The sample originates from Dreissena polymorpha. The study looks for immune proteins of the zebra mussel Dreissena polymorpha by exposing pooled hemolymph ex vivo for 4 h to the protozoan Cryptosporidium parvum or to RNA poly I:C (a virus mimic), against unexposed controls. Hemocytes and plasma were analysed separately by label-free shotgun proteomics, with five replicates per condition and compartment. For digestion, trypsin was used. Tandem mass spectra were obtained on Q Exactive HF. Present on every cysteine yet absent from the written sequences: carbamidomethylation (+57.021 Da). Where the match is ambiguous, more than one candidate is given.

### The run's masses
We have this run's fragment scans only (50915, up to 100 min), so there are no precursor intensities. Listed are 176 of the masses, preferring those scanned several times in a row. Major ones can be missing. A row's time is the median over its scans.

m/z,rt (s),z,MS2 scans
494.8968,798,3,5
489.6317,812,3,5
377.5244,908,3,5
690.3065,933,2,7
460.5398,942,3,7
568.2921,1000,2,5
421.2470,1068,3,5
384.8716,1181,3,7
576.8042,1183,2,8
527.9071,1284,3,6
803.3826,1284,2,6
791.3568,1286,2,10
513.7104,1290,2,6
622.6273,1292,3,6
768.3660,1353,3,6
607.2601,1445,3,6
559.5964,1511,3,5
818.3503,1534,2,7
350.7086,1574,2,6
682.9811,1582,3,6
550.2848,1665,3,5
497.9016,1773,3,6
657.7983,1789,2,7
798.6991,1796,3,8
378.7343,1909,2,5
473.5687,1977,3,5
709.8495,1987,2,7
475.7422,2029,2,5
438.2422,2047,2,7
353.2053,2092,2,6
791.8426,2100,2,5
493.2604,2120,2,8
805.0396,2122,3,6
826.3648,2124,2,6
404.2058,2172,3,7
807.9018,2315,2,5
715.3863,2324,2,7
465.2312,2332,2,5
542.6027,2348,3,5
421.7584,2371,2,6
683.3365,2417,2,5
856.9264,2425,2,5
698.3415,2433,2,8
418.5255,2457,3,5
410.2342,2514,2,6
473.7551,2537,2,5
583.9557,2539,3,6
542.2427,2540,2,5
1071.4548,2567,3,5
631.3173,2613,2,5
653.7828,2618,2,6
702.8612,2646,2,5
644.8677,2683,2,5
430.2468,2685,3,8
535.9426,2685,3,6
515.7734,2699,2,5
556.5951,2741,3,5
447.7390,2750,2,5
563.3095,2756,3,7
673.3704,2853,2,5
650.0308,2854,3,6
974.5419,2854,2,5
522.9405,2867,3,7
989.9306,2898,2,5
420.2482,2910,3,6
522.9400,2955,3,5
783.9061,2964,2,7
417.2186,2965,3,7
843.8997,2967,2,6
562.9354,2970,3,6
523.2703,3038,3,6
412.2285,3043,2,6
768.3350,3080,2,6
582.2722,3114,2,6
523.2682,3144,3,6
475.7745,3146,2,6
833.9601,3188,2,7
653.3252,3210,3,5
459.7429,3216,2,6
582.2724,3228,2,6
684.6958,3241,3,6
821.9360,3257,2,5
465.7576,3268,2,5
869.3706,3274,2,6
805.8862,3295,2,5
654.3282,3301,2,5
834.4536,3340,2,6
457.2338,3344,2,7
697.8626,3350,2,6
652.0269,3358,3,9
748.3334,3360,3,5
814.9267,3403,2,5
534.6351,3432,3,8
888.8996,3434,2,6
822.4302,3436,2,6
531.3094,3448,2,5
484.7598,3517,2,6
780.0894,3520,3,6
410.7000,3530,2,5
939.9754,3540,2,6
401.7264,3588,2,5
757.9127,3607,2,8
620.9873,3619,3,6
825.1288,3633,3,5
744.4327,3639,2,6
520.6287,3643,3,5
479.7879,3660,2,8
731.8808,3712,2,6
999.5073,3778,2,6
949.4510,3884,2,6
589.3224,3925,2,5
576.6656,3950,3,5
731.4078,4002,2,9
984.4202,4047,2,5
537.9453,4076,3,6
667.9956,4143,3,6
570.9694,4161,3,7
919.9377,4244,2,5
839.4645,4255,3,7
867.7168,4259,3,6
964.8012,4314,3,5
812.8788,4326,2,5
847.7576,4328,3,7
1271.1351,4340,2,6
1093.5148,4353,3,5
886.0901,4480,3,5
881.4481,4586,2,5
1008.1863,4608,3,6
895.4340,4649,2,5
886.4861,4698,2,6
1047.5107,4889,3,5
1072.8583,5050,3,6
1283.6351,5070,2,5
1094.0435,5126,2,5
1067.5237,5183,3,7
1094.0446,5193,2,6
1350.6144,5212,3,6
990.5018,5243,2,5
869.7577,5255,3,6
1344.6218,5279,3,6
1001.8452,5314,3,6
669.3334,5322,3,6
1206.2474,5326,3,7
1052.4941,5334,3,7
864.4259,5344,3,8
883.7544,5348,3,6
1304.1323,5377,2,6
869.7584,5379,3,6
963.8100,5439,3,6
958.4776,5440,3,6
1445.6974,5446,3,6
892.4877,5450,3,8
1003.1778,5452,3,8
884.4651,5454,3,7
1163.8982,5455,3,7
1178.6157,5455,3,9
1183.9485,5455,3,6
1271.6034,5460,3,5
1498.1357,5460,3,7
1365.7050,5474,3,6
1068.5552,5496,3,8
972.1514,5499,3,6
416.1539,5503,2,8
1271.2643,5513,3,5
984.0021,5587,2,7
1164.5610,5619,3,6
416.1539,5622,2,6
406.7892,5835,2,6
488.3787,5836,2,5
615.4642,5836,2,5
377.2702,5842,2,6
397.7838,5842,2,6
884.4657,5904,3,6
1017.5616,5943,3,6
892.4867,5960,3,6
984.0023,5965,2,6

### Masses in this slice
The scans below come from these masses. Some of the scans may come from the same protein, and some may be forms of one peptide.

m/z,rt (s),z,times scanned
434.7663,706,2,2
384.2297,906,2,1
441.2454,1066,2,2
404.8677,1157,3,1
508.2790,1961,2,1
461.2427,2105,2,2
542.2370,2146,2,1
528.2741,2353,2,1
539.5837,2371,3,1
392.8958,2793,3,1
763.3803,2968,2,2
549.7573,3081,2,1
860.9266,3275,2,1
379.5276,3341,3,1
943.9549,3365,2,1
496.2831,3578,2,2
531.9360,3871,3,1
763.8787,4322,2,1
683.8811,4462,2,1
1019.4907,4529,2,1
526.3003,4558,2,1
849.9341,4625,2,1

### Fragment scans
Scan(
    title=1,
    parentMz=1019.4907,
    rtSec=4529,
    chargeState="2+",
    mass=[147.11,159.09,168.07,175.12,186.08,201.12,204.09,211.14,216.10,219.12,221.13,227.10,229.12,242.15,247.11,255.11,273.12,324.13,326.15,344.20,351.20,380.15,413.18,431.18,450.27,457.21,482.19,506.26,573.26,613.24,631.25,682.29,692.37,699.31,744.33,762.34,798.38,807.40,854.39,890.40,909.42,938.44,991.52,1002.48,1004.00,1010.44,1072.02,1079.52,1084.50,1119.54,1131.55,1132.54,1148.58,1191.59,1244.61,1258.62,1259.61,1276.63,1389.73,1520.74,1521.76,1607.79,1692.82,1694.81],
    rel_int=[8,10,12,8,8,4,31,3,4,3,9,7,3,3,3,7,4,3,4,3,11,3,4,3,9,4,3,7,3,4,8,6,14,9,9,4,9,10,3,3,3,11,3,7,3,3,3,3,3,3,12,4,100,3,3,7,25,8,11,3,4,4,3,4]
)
Interpreted peaks: 147.11 -> y1 +K | 351.20 -> y3 +GF | 450.27 -> y4 +V | 692.37 -> y6 +NQ | 807.40 -> y7 +D | 938.44 -> y8 +M | 1148.58 -> y10 +PL | 1276.63 -> y11 +Q | 1389.73 -> y12 +L | 1520.74 -> y13 +M | 1607.79 -> y14 +S | 1694.81 -> y15 +S | 273.12 -> b4 | 431.18 -> b6 +AS | 762.34 -> b9 +SML | 890.40 -> b10 +Q | 1131.55 -> y10-NH3 | 1258.62 -> y11-H2O | 1259.61 -> y11-NH3 | 255.11 -> b4-H2O | 326.15 -> b5-H2O | 413.18 -> b6-H2O | 631.25 -> b8-H2O | 744.33 -> b9-H2O | 211.14 -> internal PL | 216.10 -> internal GSA | 242.15 -> internal LQ | 457.21 -> internal DNQV | 699.31 -> internal PLMDNQ
Peptide: AGGSASSMLQPLMDNQVGFK - near certain

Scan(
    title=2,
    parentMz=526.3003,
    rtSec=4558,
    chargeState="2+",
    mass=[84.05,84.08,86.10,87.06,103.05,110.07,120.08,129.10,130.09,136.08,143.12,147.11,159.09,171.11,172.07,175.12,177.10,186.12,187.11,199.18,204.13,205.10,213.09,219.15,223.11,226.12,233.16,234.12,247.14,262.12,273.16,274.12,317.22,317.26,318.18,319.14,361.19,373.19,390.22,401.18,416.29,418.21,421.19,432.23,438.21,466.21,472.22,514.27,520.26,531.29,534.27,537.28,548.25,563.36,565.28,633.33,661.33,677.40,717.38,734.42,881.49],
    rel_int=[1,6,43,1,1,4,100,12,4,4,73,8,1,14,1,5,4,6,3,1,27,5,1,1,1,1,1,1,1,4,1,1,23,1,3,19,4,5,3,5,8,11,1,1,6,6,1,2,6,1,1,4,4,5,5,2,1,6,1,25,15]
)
Interpreted peaks: 147.11 -> y1 +K | 204.13 -> y2 +G | 317.22 -> y3 +I | 416.29 -> y4 +V | 563.36 -> y5 +F | 677.40 -> y6 +N | 734.42 -> y7 +G | 881.49 -> y8 +F | 171.11 -> b2 +GL | 318.18 -> b3 +F | 129.10 -> y1-H2O | 130.09 -> y1-NH3 | 186.12 -> y2-H2O | 187.11 -> y2-NH3 | 472.22 -> b5-NH3 | 717.38 -> b7-H2O | 143.12 -> a2 | 172.07 -> internal GN | 177.10 -> internal FG-CO | 205.10 -> internal FG | 219.15 -> internal FV-CO | 234.12 -> internal NF-CO | 247.14 -> internal FV | 262.12 -> internal NF | 319.14 -> internal FGN | 361.19 -> internal NFV | 418.21 -> internal GNFV | 432.23 -> internal LFGN | 466.21 -> internal FGNF | 84.08 -> K-NH3 immonium | 86.10 -> L/I immonium | 87.06 -> N immonium | 120.08 -> F immonium
Peptide: GLFGNFVIGK - near certain

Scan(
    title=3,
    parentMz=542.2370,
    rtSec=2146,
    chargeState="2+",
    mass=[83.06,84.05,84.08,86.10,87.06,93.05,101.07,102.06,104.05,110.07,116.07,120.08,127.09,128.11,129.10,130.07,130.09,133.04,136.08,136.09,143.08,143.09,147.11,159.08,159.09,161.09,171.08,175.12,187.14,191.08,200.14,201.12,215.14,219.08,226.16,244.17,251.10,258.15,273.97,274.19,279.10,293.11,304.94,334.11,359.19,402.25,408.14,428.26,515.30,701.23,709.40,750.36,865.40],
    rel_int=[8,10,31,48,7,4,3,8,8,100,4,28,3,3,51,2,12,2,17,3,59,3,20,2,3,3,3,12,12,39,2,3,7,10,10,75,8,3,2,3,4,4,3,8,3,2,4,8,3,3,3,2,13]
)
Interpreted peaks: 147.11 -> y1 +K | 244.17 -> y2 +P | 359.19 -> y3 +D | 750.36 -> y6 +YEV | 865.40 -> y7 +D | 219.08 -> b2 +SM | 334.11 -> b3 +D | 129.10 -> y1-H2O | 130.09 -> y1-NH3 | 226.16 -> y2-H2O | 191.08 -> a2 | 408.14 -> internal DYE | 84.05 -> E-H2O immonium | 84.08 -> K-NH3 immonium | 102.06 -> E immonium | 104.05 -> M immonium | 136.08 -> Y immonium
Peptide: SMDYEVDPK - near certain

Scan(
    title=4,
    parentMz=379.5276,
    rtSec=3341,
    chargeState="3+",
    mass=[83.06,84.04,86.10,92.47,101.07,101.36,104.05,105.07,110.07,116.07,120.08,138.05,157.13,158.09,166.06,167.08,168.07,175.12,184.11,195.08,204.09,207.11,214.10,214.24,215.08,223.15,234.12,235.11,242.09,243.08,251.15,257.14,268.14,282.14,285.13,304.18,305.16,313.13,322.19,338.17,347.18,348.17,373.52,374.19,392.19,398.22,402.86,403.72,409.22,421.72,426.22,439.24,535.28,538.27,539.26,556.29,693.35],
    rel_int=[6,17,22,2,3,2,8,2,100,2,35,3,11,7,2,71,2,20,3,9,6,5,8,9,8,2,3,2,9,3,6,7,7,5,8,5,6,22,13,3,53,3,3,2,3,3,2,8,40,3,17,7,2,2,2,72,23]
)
Interpreted peaks: 175.12 -> y1 +R | 322.19 -> y2 +F | 409.22 -> y3 +S | 556.29 -> y4 +F | 693.35 -> y5 +H | 347.18 -> y5²⁺ | 403.72 -> y6²⁺ +L | 439.24 -> y7²⁺ +A | 158.09 -> y1-NH3 | 304.18 -> y2-H2O | 305.16 -> y2-NH3 | 392.19 -> y3-NH3 | 538.27 -> y4-H2O | 539.26 -> y4-NH3 | 338.17 -> y5-H2O²⁺ | 242.09 -> b2-H2O | 243.08 -> b2-NH3 | 313.13 -> b3-H2O | 426.22 -> b4-H2O | 282.14 -> b5-H2O²⁺ | 101.07 -> a1 | 373.52 -> parent-H2O³⁺ | 207.11 -> internal FS-CO | 223.15 -> internal LH-CO | 235.11 -> internal FS | 251.15 -> internal LH | 257.14 -> internal HF-CO | 285.13 -> internal HF | 398.22 -> internal LHF | 84.04 -> Q-NH3 immonium | 86.10 -> L/I immonium | 104.05 -> M immonium | 110.07 -> H immonium | 120.08 -> F immonium
Peptide: QMALHFSFR - near certain

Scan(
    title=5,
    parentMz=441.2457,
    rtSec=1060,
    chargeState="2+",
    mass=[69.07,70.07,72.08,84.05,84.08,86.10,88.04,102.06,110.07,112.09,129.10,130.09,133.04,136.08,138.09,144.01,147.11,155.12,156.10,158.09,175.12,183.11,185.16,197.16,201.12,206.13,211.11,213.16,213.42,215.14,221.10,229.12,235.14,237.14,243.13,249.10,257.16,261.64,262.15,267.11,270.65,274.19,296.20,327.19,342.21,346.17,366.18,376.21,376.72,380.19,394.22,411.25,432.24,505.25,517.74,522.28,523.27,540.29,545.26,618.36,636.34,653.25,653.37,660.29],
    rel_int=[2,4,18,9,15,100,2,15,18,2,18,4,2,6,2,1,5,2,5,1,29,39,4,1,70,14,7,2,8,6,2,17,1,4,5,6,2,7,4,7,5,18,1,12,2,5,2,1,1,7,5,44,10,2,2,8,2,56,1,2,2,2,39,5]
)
Interpreted peaks: 175.12 -> y1 +R | 274.19 -> y2 +V | 411.25 -> y3 +H | 540.29 -> y4 +E | 270.65 -> y4²⁺ | 653.37 -> y5 +I | 327.19 -> y5²⁺ | 376.72 -> y6²⁺ +V | 229.12 -> b2 +EV | 158.09 -> y1-NH3 | 257.16 -> y2-NH3 | 394.22 -> y3-NH3 | 522.28 -> y4-H2O | 523.27 -> y4-NH3 | 261.64 -> y4-H2O²⁺ | 211.11 -> b2-H2O | 102.06 -> a1 | 201.12 -> a2 | 432.24 -> parent-H2O²⁺ | 185.16 -> internal VI-CO | 213.16 -> internal VI | 215.14 -> internal IE-CO | 237.14 -> internal HV | 243.13 -> internal IE | 249.10 -> internal EH-H2O | 267.11 -> internal EH | 366.18 -> internal EHV | 380.19 -> internal IEH | 72.08 -> V immonium | 84.05 -> E-H2O immonium | 86.10 -> L/I immonium | 110.07 -> H immonium | 112.09 -> R-NH3 immonium
Peptide: EVIEHVR - near certain

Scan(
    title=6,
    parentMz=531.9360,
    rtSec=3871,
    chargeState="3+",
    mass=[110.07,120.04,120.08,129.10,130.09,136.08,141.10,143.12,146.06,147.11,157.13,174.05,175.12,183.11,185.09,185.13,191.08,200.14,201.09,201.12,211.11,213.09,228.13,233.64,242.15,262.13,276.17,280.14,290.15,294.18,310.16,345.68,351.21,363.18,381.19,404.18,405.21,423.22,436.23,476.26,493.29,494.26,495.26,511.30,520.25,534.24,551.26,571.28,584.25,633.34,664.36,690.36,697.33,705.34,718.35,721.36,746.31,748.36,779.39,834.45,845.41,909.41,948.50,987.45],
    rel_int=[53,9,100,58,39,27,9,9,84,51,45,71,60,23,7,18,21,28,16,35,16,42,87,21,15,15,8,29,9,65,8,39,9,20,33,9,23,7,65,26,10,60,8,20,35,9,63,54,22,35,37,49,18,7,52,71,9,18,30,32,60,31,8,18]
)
Interpreted peaks: 147.11 -> y1 +K | 294.18 -> y2 +F | 423.22 -> y3 +E | 494.26 -> y4 +A | 664.36 -> y6 +GL | 779.39 -> y7 +D | 705.34 -> y12²⁺ | 185.13 -> b2 +AL | 571.28 -> b5 +DRD | 718.35 -> b6 +F | 987.45 -> b9 +PDG | 129.10 -> y1-H2O | 130.09 -> y1-NH3 | 276.17 -> y2-H2O | 405.21 -> y3-H2O | 157.13 -> a2 | 690.36 -> a6 | 242.15 -> internal GLA | 120.08 -> F immonium
Peptide: ALDRDFPDGLAEFK - near certain

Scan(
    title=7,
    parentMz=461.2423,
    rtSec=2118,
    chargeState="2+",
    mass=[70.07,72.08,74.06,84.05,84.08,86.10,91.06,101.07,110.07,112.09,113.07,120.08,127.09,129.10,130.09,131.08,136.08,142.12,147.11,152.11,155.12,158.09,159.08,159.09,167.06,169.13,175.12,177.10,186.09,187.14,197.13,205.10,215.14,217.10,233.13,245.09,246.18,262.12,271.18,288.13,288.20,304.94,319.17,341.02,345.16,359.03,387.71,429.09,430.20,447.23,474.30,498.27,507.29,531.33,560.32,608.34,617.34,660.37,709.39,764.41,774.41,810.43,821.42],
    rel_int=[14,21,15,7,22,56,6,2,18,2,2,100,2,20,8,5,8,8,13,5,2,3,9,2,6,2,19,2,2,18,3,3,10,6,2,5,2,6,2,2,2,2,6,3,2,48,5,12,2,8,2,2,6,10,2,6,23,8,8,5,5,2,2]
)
Interpreted peaks: 175.12 -> y1 +R | 288.20 -> y2 +I | 474.30 -> y4 +SV | 531.33 -> y5 +G | 660.37 -> y6 +E | 774.41 -> y7 +N | 387.71 -> y7²⁺ | 262.12 -> b2 +FN | 158.09 -> y1-NH3 | 271.18 -> y2-NH3 | 245.09 -> b2-NH3 | 72.08 -> V immonium | 84.05 -> E-H2O immonium | 86.10 -> L/I immonium | 112.09 -> R-NH3 immonium | 120.08 -> F immonium
Peptide: FNEGSVIR - near certain

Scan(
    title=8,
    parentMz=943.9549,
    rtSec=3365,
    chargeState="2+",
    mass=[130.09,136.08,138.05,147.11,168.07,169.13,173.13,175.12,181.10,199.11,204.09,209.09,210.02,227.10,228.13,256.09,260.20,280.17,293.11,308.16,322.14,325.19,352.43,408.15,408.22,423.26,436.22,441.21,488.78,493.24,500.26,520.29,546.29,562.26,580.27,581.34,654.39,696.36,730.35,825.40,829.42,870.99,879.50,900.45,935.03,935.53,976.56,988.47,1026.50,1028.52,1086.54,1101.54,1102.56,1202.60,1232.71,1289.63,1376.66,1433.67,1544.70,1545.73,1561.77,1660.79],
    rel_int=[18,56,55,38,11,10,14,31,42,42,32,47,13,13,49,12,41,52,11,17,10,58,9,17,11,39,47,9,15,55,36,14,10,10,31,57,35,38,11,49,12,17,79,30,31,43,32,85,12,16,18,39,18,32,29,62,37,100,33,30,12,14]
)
Interpreted peaks: 147.11 -> y1 +K | 260.20 -> y2 +I | 423.26 -> y3 +Y | 581.34 -> y5 +SA | 696.36 -> y6 +D | 825.40 -> y7 +E | 988.47 -> y8 +Y | 1101.54 -> y9 +L | 1202.60 -> y10 +T | 1289.63 -> y11 +S | 1376.66 -> y12 +S | 1433.67 -> y13 +G | 1660.79 -> y15 +VQ | 227.10 -> b2 +EP | 130.09 -> y1-NH3 | 1544.70 -> y14-NH3 | 209.09 -> b2-H2O | 308.16 -> b3-H2O | 436.22 -> b4-H2O | 493.24 -> b5-H2O | 580.27 -> b6-H2O | 199.11 -> a2 | 228.13 -> internal VQ | 293.11 -> internal YE | 325.19 -> internal PVQ | 136.08 -> Y immonium
Peptide: EPVQGSSTLYEDSAYIK - near certain

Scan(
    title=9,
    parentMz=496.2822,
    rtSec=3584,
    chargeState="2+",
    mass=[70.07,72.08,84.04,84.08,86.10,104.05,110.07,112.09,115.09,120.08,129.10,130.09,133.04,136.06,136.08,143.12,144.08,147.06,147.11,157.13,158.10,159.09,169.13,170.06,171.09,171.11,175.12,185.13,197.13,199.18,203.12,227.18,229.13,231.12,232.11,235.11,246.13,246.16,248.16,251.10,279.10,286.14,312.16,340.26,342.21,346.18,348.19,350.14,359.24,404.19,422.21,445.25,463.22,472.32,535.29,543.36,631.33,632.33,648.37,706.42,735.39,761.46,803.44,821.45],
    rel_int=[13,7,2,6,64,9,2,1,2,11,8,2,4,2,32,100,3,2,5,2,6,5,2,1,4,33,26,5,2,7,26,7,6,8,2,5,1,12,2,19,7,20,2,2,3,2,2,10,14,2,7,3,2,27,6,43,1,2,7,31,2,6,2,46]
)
Interpreted peaks: 175.12 -> y1 +R | 246.16 -> y2 +A | 359.24 -> y3 +I | 472.32 -> y4 +L | 543.36 -> y5 +A | 706.42 -> y6 +Y | 821.45 -> y7 +D | 171.11 -> b2 +GL | 286.14 -> b3 +D | 229.13 -> y2-NH3 | 342.21 -> y3-NH3 | 803.44 -> y7-H2O | 143.12 -> a2 | 157.13 -> internal AL-CO | 185.13 -> internal AL | 199.18 -> internal LI-CO | 227.18 -> internal LI | 235.11 -> internal YA | 251.10 -> internal DY-CO | 279.10 -> internal DY | 348.19 -> internal YAL | 350.14 -> internal DYA | 463.22 -> internal LDYA | 86.10 -> L/I immonium | 112.09 -> R-NH3 immonium | 136.08 -> Y immonium
Peptide: GLDYALIAR - near certain

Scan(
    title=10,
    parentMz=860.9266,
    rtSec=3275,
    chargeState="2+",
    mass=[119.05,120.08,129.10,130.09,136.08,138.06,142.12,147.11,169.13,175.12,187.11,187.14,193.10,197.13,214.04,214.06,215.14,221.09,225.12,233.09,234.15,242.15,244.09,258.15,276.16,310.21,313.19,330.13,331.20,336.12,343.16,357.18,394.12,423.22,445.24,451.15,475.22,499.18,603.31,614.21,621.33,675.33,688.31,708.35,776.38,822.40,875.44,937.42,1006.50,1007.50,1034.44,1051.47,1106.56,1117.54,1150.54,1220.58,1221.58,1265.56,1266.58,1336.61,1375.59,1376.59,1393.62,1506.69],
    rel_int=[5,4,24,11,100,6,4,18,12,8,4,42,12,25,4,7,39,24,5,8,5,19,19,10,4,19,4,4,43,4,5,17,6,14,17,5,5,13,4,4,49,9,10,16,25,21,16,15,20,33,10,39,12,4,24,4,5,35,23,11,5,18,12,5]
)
Interpreted peaks: 147.11 -> y1 +K | 276.16 -> y2 +E | 423.22 -> y3 +F | 621.33 -> y5 +PT | 708.35 -> y6 +S | 822.40 -> y7 +N | 937.42 -> y8 +D | 1051.47 -> y9 +N | 1150.54 -> y10 +V | 1265.56 -> y11 +D | 1393.62 -> y12 +Q | 1506.69 -> y13 +I | 215.14 -> b2 +IT | 129.10 -> y1-H2O | 130.09 -> y1-NH3 | 258.15 -> y2-H2O | 603.31 -> y5-H2O | 1034.44 -> y9-NH3 | 1375.59 -> y12-H2O | 1376.59 -> y12-NH3 | 688.31 -> y12-H2O²⁺ | 197.13 -> b2-H2O | 310.21 -> b3-H2O | 187.14 -> a2 | 242.15 -> internal IQ | 244.09 -> internal QD | 343.16 -> internal QDV | 357.18 -> internal IQD | 475.22 -> internal PTFE | 120.08 -> F immonium
Peptide: ITIQDVNDNSPTFEK - near certain
Looks chimeric with: YGYDDVMVTTENPSK (2+, m/z 859.88): 221.09 -> b2 | 234.15 -> y2 | 331.20 -> y3 | 445.24 -> y4 | 499.18 -> b4 | 614.21 -> b5 | 675.33 -> y6 | 776.38 -> y7 | 875.44 -> y8 | 1220.58 -> y11

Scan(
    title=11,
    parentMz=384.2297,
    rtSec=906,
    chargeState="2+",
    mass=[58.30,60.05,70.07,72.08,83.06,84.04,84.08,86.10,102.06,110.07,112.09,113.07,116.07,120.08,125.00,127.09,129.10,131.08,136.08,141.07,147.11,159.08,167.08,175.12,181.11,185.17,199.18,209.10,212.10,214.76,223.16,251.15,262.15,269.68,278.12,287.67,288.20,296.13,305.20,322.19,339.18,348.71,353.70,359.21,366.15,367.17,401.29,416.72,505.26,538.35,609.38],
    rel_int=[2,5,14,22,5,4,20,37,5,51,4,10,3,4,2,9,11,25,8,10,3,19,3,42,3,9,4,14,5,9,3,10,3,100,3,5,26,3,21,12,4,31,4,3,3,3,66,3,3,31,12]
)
Interpreted peaks: 175.12 -> y1 +R | 288.20 -> y2 +I | 401.29 -> y3 +L | 538.35 -> y4 +H | 269.68 -> y4²⁺ | 609.38 -> y5 +A | 305.20 -> y5²⁺ | 348.71 -> y6²⁺ +S | 159.08 -> b2 +AS | 367.17 -> b4 +AH | 141.07 -> b2-H2O | 212.10 -> b3-H2O | 131.08 -> a2 | 339.18 -> a4 | 181.11 -> internal AH-CO | 209.10 -> internal AH | 223.16 -> internal HL-CO | 251.15 -> internal HL | 322.19 -> internal AHL | 60.05 -> S immonium | 86.10 -> L/I immonium | 110.07 -> H immonium | 112.09 -> R-NH3 immonium
Peptide: ASAHLIR - near certain

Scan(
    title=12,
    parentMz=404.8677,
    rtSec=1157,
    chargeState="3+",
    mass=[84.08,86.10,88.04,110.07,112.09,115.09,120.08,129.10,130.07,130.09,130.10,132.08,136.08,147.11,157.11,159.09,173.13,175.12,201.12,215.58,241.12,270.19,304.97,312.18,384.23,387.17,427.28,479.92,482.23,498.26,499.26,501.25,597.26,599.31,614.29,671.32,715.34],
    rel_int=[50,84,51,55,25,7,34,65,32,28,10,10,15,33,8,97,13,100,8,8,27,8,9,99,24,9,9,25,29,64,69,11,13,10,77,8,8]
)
Interpreted peaks: 175.12 -> y1 +R | 312.18 -> y2 +H | 498.26 -> y3 +W | 599.31 -> y4 +T | 270.19 -> b2 +RL | 384.23 -> b3 +N | 499.26 -> b4 +D | 614.29 -> b5 +D | 715.34 -> b6 +T | 157.11 -> y1-H2O | 241.12 -> y3-NH3²⁺ | 482.23 -> b4-NH3 | 597.26 -> b5-NH3 | 86.10 -> L/I immonium | 88.04 -> D immonium | 110.07 -> H immonium | 112.09 -> R-NH3 immonium | 159.09 -> W immonium
Peptide: RLNDDTWHR - near certain

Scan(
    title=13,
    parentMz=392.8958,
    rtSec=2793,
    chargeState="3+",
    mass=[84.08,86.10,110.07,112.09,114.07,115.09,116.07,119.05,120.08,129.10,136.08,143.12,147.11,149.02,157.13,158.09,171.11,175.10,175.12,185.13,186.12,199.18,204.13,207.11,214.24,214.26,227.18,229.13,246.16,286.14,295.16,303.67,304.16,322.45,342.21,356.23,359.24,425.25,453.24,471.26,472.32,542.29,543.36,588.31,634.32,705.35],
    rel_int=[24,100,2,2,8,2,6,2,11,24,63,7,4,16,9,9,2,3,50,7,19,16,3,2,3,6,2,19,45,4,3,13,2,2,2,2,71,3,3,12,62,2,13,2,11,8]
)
Against scan 9, this peptide measures about 185.12 Da heavier. Shared peaks include that scan's y1, y2, y3, y4 and y5. Moved by the same mass: that scan's b2 to 356.23 (b4 here), b3 to 471.26 (b5 here).
Interpreted peaks: 175.12 -> y1 +R | 246.16 -> y2 +A | 359.24 -> y3 +I | 472.32 -> y4 +L | 543.36 -> y5 +A | 186.12 -> b2 +GK | 356.23 -> b4 +GL | 471.26 -> b5 +D | 634.32 -> b6 +Y | 705.35 -> b7 +A | 158.09 -> y1-NH3 | 229.13 -> y2-NH3 | 342.21 -> y3-NH3 | 453.24 -> b5-H2O | 143.12 -> internal GL-CO | 157.13 -> internal AL-CO | 171.11 -> internal GL | 185.13 -> internal AL | 199.18 -> internal LI-CO | 227.18 -> internal LI | 286.14 -> internal GLD | 84.08 -> K-NH3 immonium | 86.10 -> L/I immonium | 112.09 -> R-NH3 immonium | 136.08 -> Y immonium
Peptide: GKGLDYALIAR - near certain

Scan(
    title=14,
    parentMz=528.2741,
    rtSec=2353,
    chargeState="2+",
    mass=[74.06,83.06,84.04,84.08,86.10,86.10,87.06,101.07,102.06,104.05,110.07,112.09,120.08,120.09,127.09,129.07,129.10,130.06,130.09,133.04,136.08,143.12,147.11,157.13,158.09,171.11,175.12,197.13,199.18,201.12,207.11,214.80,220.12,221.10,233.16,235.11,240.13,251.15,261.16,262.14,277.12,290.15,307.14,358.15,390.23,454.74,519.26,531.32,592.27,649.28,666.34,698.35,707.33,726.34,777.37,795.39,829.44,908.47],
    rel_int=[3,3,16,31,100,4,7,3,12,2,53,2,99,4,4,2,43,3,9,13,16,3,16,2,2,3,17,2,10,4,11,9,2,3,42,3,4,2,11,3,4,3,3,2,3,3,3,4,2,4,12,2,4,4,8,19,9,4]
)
Interpreted peaks: 147.11 -> y1 +K | 262.14 -> y2 +D | 390.23 -> y3 +K | 666.34 -> y5 +FE | 795.39 -> y6 +E | 908.47 -> y7 +L | 454.74 -> y7²⁺ | 261.16 -> b2 +FL | 129.10 -> y1-H2O | 130.09 -> y1-NH3 | 777.37 -> b6-NH3 | 233.16 -> a2 | 519.26 -> parent-H2O²⁺ | 277.12 -> internal EF | 84.04 -> E-H2O immonium | 84.08 -> K-NH3 immonium | 86.10 -> L/I immonium | 102.06 -> E immonium | 120.08 -> F immonium
Peptide: FLEFEKDK - near certain

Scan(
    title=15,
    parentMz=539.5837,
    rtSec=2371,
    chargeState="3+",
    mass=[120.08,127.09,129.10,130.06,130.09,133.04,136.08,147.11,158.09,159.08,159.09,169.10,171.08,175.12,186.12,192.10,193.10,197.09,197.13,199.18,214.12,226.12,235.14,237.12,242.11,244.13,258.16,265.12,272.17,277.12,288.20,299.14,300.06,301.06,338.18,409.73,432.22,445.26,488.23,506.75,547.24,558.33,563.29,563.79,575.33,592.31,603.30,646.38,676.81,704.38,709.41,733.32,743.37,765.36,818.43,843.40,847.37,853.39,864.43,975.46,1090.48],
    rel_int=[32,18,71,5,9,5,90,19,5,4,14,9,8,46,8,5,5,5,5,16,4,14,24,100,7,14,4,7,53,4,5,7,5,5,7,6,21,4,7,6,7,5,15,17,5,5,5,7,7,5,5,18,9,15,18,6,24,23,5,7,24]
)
Interpreted peaks: 175.12 -> y1 +R | 432.22 -> y3 +QE | 547.24 -> y4 +D | 733.32 -> y5 +W | 847.37 -> y6 +N | 975.46 -> y7 +K | 488.23 -> y7²⁺ | 1090.48 -> y8 +D | 676.81 -> y10²⁺ +YV | 265.12 -> b2 +TY | 158.09 -> y1-NH3 | 237.12 -> a2 | 244.13 -> internal DK | 136.08 -> Y immonium | 159.09 -> W immonium
Peptide: TYYVDKNWDQER - near certain

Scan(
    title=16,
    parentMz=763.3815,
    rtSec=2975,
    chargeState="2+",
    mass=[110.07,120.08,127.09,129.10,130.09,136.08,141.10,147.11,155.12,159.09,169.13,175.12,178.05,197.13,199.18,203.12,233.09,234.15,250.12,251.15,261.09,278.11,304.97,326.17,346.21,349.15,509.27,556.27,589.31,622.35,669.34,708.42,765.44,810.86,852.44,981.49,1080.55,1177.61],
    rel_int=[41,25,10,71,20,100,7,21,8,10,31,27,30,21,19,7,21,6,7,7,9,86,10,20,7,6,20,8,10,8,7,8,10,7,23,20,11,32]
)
Interpreted peaks: 147.11 -> y1 +K | 509.27 -> y4 +YQA | 622.35 -> y5 +I | 852.44 -> y7 +TE | 981.49 -> y8 +E | 1080.55 -> y9 +V | 1177.61 -> y10 +P | 589.31 -> y10²⁺ | 278.11 -> b2 +YN | 349.15 -> b3 +A | 129.10 -> y1-H2O | 130.09 -> y1-NH3 | 261.09 -> b2-NH3 | 250.12 -> a2 | 169.13 -> internal PV-CO | 197.13 -> internal PV | 326.17 -> internal PVE | 669.34 -> internal PVETEI | 136.08 -> Y immonium
Peptide: YNAPVETEIYQAK - near certain

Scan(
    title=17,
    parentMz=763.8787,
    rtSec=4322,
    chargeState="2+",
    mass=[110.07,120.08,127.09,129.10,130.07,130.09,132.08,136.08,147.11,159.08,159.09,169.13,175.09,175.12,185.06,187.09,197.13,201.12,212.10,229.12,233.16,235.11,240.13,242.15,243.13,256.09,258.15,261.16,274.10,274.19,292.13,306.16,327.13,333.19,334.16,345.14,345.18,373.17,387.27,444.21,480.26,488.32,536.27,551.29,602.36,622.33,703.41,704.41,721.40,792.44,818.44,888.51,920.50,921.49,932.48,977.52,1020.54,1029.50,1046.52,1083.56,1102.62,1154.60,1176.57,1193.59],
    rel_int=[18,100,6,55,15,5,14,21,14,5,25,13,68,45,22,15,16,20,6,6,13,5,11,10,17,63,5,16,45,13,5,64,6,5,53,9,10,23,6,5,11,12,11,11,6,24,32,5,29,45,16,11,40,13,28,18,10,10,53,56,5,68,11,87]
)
Interpreted peaks: 175.12 -> y1 +R | 274.19 -> y2 +V | 387.27 -> y3 +I | 488.32 -> y4 +T | 602.36 -> y5 +N | 703.41 -> y6 +T | 818.44 -> y7 +D | 932.48 -> y8 +N | 1046.52 -> y9 +N | 1193.59 -> y10 +F | 334.16 -> b2 +FW | 1029.50 -> y9-NH3 | 1176.57 -> y10-NH3 | 306.16 -> a2 | 120.08 -> F immonium | 159.09 -> W immonium
Peptide: FWFNNDTNTIVR - very likely

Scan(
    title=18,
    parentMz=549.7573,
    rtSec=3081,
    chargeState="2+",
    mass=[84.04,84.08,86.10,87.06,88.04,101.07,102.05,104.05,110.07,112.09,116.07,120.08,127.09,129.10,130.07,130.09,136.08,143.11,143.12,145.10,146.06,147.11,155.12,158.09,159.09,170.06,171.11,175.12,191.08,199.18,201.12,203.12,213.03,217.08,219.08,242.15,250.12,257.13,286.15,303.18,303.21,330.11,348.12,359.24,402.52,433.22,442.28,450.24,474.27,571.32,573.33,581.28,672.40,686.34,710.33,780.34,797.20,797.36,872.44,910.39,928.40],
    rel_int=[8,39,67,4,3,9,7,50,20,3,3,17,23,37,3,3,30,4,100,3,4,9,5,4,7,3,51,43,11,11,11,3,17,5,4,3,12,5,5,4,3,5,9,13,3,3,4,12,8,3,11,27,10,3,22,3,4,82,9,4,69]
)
Interpreted peaks: 175.12 -> y1 +R | 303.18 -> y2 +Q | 450.24 -> y3 +F | 581.28 -> y4 +M | 710.33 -> y5 +E | 797.36 -> y6 +S | 928.40 -> y7 +M | 171.11 -> b2 +AV | 158.09 -> y1-NH3 | 286.15 -> y2-NH3 | 433.22 -> y3-NH3 | 780.34 -> y6-NH3 | 910.39 -> y7-H2O | 143.12 -> a2 | 191.08 -> internal MS-CO | 217.08 -> internal SE | 219.08 -> internal MS | 330.11 -> internal MSE-H2O | 348.12 -> internal MSE | 84.04 -> E-H2O immonium | 101.07 -> Q immonium | 102.05 -> E immonium | 104.05 -> M immonium | 112.09 -> R-NH3 immonium | 120.08 -> F immonium
Peptide: AVMSEMFQR - near certain

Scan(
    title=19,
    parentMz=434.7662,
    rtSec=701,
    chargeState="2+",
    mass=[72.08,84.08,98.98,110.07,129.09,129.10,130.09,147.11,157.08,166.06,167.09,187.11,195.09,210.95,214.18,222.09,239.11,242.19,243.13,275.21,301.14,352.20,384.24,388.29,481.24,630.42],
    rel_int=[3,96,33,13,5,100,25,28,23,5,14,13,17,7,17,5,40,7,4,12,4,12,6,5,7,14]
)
Interpreted peaks: 147.11 -> y1 +K | 275.21 -> y2 +K | 388.29 -> y3 +I | 630.42 -> y5 +LE | 384.24 -> y6²⁺ +H | 239.11 -> b2 +TH | 352.20 -> b3 +L | 481.24 -> b4 +E | 129.10 -> y1-H2O | 130.09 -> y1-NH3 | 84.08 -> K-NH3 immonium | 110.07 -> H immonium
Peptide: THLEIKK - near certain

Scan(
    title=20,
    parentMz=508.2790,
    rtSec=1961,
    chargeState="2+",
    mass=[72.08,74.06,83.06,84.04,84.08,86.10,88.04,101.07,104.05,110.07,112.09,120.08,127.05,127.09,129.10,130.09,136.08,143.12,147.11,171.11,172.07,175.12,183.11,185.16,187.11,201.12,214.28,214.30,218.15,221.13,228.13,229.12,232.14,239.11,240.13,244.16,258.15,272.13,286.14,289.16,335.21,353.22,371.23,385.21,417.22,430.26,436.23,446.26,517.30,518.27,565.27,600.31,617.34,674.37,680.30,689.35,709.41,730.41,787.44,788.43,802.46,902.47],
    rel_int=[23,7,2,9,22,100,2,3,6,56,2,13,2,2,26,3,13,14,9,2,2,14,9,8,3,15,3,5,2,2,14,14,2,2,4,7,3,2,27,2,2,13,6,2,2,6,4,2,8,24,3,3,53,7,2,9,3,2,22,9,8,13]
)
Interpreted peaks: 175.12 -> y1 +R | 289.16 -> y2 +N | 417.22 -> y3 +Q | 518.27 -> y4 +T | 617.34 -> y5 +V | 787.44 -> y7 +GI | 902.47 -> y8 +D | 229.12 -> b2 +LD | 286.14 -> b3 +G | 272.13 -> y2-NH3 | 600.31 -> y5-NH3 | 201.12 -> a2 | 258.15 -> a3 | 143.12 -> internal GI-CO | 171.11 -> internal GI | 371.23 -> internal GIVT | 72.08 -> V immonium | 74.06 -> T immonium | 84.04 -> Q-NH3 immonium | 86.10 -> L/I immonium | 88.04 -> D immonium | 101.07 -> Q immonium | 112.09 -> R-NH3 immonium
Peptide: LDGIVTQNR - near certain

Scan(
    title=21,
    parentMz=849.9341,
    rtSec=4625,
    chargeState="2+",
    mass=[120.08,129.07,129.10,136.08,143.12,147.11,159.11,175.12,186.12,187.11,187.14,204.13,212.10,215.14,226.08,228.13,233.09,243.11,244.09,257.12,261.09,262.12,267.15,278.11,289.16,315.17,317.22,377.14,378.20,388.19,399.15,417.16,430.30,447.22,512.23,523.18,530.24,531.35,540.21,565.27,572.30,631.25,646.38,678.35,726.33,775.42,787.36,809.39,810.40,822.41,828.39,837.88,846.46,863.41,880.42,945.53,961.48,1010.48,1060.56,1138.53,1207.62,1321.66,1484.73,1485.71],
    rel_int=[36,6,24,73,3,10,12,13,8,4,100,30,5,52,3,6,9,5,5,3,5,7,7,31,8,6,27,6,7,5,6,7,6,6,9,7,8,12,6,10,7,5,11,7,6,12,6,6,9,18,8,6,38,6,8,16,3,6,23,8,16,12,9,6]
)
Interpreted peaks: 147.11 -> y1 +K | 204.13 -> y2 +G | 317.22 -> y3 +I | 430.30 -> y4 +I | 531.35 -> y5 +T | 646.38 -> y6 +D | 775.42 -> y7 +E | 846.46 -> y8 +A | 945.53 -> y9 +V | 1060.56 -> y10 +D | 1207.62 -> y11 +F | 1321.66 -> y12 +N | 1484.73 -> y13 +Y | 215.14 -> b2 +TL | 378.20 -> b3 +Y | 129.10 -> y1-H2O | 186.12 -> y2-H2O | 187.11 -> y2-NH3 | 187.14 -> a2 | 262.12 -> internal NF | 278.11 -> internal YN | 377.14 -> internal NFD | 417.16 -> internal AEDT | 540.21 -> internal YNFD | 120.08 -> F immonium | 136.08 -> Y immonium
Peptide: TLYNFDVAEDTIIGK - near certain

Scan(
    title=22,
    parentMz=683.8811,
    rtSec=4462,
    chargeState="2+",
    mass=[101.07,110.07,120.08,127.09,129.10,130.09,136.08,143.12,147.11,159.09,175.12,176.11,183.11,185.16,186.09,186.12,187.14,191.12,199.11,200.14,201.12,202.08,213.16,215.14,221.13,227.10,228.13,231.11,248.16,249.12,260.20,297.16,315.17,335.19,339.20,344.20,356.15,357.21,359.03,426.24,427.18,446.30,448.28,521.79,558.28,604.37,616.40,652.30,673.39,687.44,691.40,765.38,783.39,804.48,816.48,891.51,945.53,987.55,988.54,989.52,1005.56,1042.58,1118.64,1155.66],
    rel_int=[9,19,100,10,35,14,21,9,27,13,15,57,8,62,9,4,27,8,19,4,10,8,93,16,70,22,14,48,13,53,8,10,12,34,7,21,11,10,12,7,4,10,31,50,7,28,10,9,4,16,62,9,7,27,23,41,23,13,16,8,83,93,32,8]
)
Interpreted peaks: 147.11 -> y1 +K | 248.16 -> y2 +T | 335.19 -> y3 +S | 448.28 -> y4 +L | 604.37 -> y6 +GV | 691.40 -> y7 +S | 804.48 -> y8 +L | 891.51 -> y9 +S | 1005.56 -> y10 +N | 1118.64 -> y11 +I | 249.12 -> b2 +FT | 129.10 -> y1-H2O | 130.09 -> y1-NH3 | 673.39 -> y7-H2O | 987.55 -> y10-H2O | 231.11 -> b2-H2O | 344.20 -> b3-H2O | 221.13 -> a2 | 183.11 -> internal SL-H2O | 187.14 -> internal TI-CO | 200.14 -> internal IN-CO | 201.12 -> internal SL | 202.08 -> internal NS | 215.14 -> internal TI | 228.13 -> internal IN | 297.16 -> internal INS-H2O | 315.17 -> internal INS | 357.21 -> internal LSGV | 120.08 -> F immonium | 988.54 -> y10-H2O+i
Peptide: FTINSLSGVLSTK - near certain
Looks chimeric with: VLIPEEAGLSVLK (2+, m/z 684.41): 213.16 -> b2 | 260.20 -> y2 | 446.30 -> y4 | 616.40 -> y6 | 687.44 -> y7 | 816.48 -> y8 | 945.53 -> y9 | 1042.58 -> y10 | 1155.66 -> y11

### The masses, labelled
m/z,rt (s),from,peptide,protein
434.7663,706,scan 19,THLEIKK,EF-hand domain-containing protein (A0A9D4CHF6)
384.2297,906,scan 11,ASAHLIR,Beta-glucuronidase (A0A9D4MWH5)
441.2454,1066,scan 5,EVIEHVR,Beta-glucuronidase (A0A9D4MWH5)
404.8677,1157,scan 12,RLNDDTWHR,Cadherin (A0A9D4MXI7)
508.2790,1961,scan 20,LDGIVTQNR,Cadherin (A0A9D4MXI7)
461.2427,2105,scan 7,FNEGSVIR,Galectin (A0A9D4L801)
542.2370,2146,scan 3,SMDYEVDPK,Cadherin (A0A9D4MXI7)
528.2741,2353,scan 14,FLEFEKDK,EF-hand domain-containing protein (A0A9D4CHF6)
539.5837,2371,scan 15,TYYVDKNWDQER,Beta-glucuronidase (A0A9D4MWH5)
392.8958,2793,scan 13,GKGLDYALIAR,Beta-glucuronidase (A0A9D4MWH5)
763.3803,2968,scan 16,YNAPVETEIYQAK,Cadherin (A0A9D4MXI7)
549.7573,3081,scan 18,AVMSEMFQR,Beta-glucuronidase (A0A9D4MWH5)
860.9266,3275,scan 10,ITIQDVNDNSPTFEK,a variant or close relative of Cadherin (A0A9D4MXI7)
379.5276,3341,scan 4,QMALHFSFR,Cadherin (A0A9D4MXI7)
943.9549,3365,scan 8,EPVQGSSTLYEDSAYIK,Cadherin (A0A9D4MXI7)
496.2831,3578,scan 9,GLDYALIAR,Beta-glucuronidase (A0A9D4MWH5)
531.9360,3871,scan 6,ALDRDFPDGLAEFK,Cadherin (A0A9D4MXI7)
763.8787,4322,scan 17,FWFNNDTNTIVR,Galectin (A0A9D4L801)
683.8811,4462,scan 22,FTINSLSGVLSTK,a variant or close relative of Cadherin (A0A9D4MXI7)
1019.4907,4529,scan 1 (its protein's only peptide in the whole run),AGGSASSMLQPLMDNQVGFK,Proteasome subunit beta (A0A9D3YVR2) (rests on one peptide)
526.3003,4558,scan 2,GLFGNFVIGK,Cadherin (A0A9D4MXI7)
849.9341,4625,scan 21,TLYNFDVAEDTIIGK,Cadherin (A0A9D4MXI7)

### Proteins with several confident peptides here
- Scans 2, 3, 4, 6, 8, 10, 12, 16, 20, 21 and 22: 11 peptides of Cadherin (DPMN_007529, A0A9D4MXI7) or of its close relatives.
- Scans 5, 9, 11, 13, 15 and 18: 6 peptides of Beta-glucuronidase (DPMN_007002, A0A9D4MWH5). These scans cover residues 109-120, 358-368, 428-436, 465-471 and 617-623 of its 639 residues.
- Scans 7 and 17: 2 peptides of Galectin (DPMN_096048, A0A9D4L801). These scans cover residues 79-86 and 231-242 of its 318 residues.
- Scans 14 and 19: 2 peptides of EF-hand domain-containing protein (DPMN_051188, A0A9D4CHF6). These scans cover residues 85-92 and 113-119 of its 178 residues.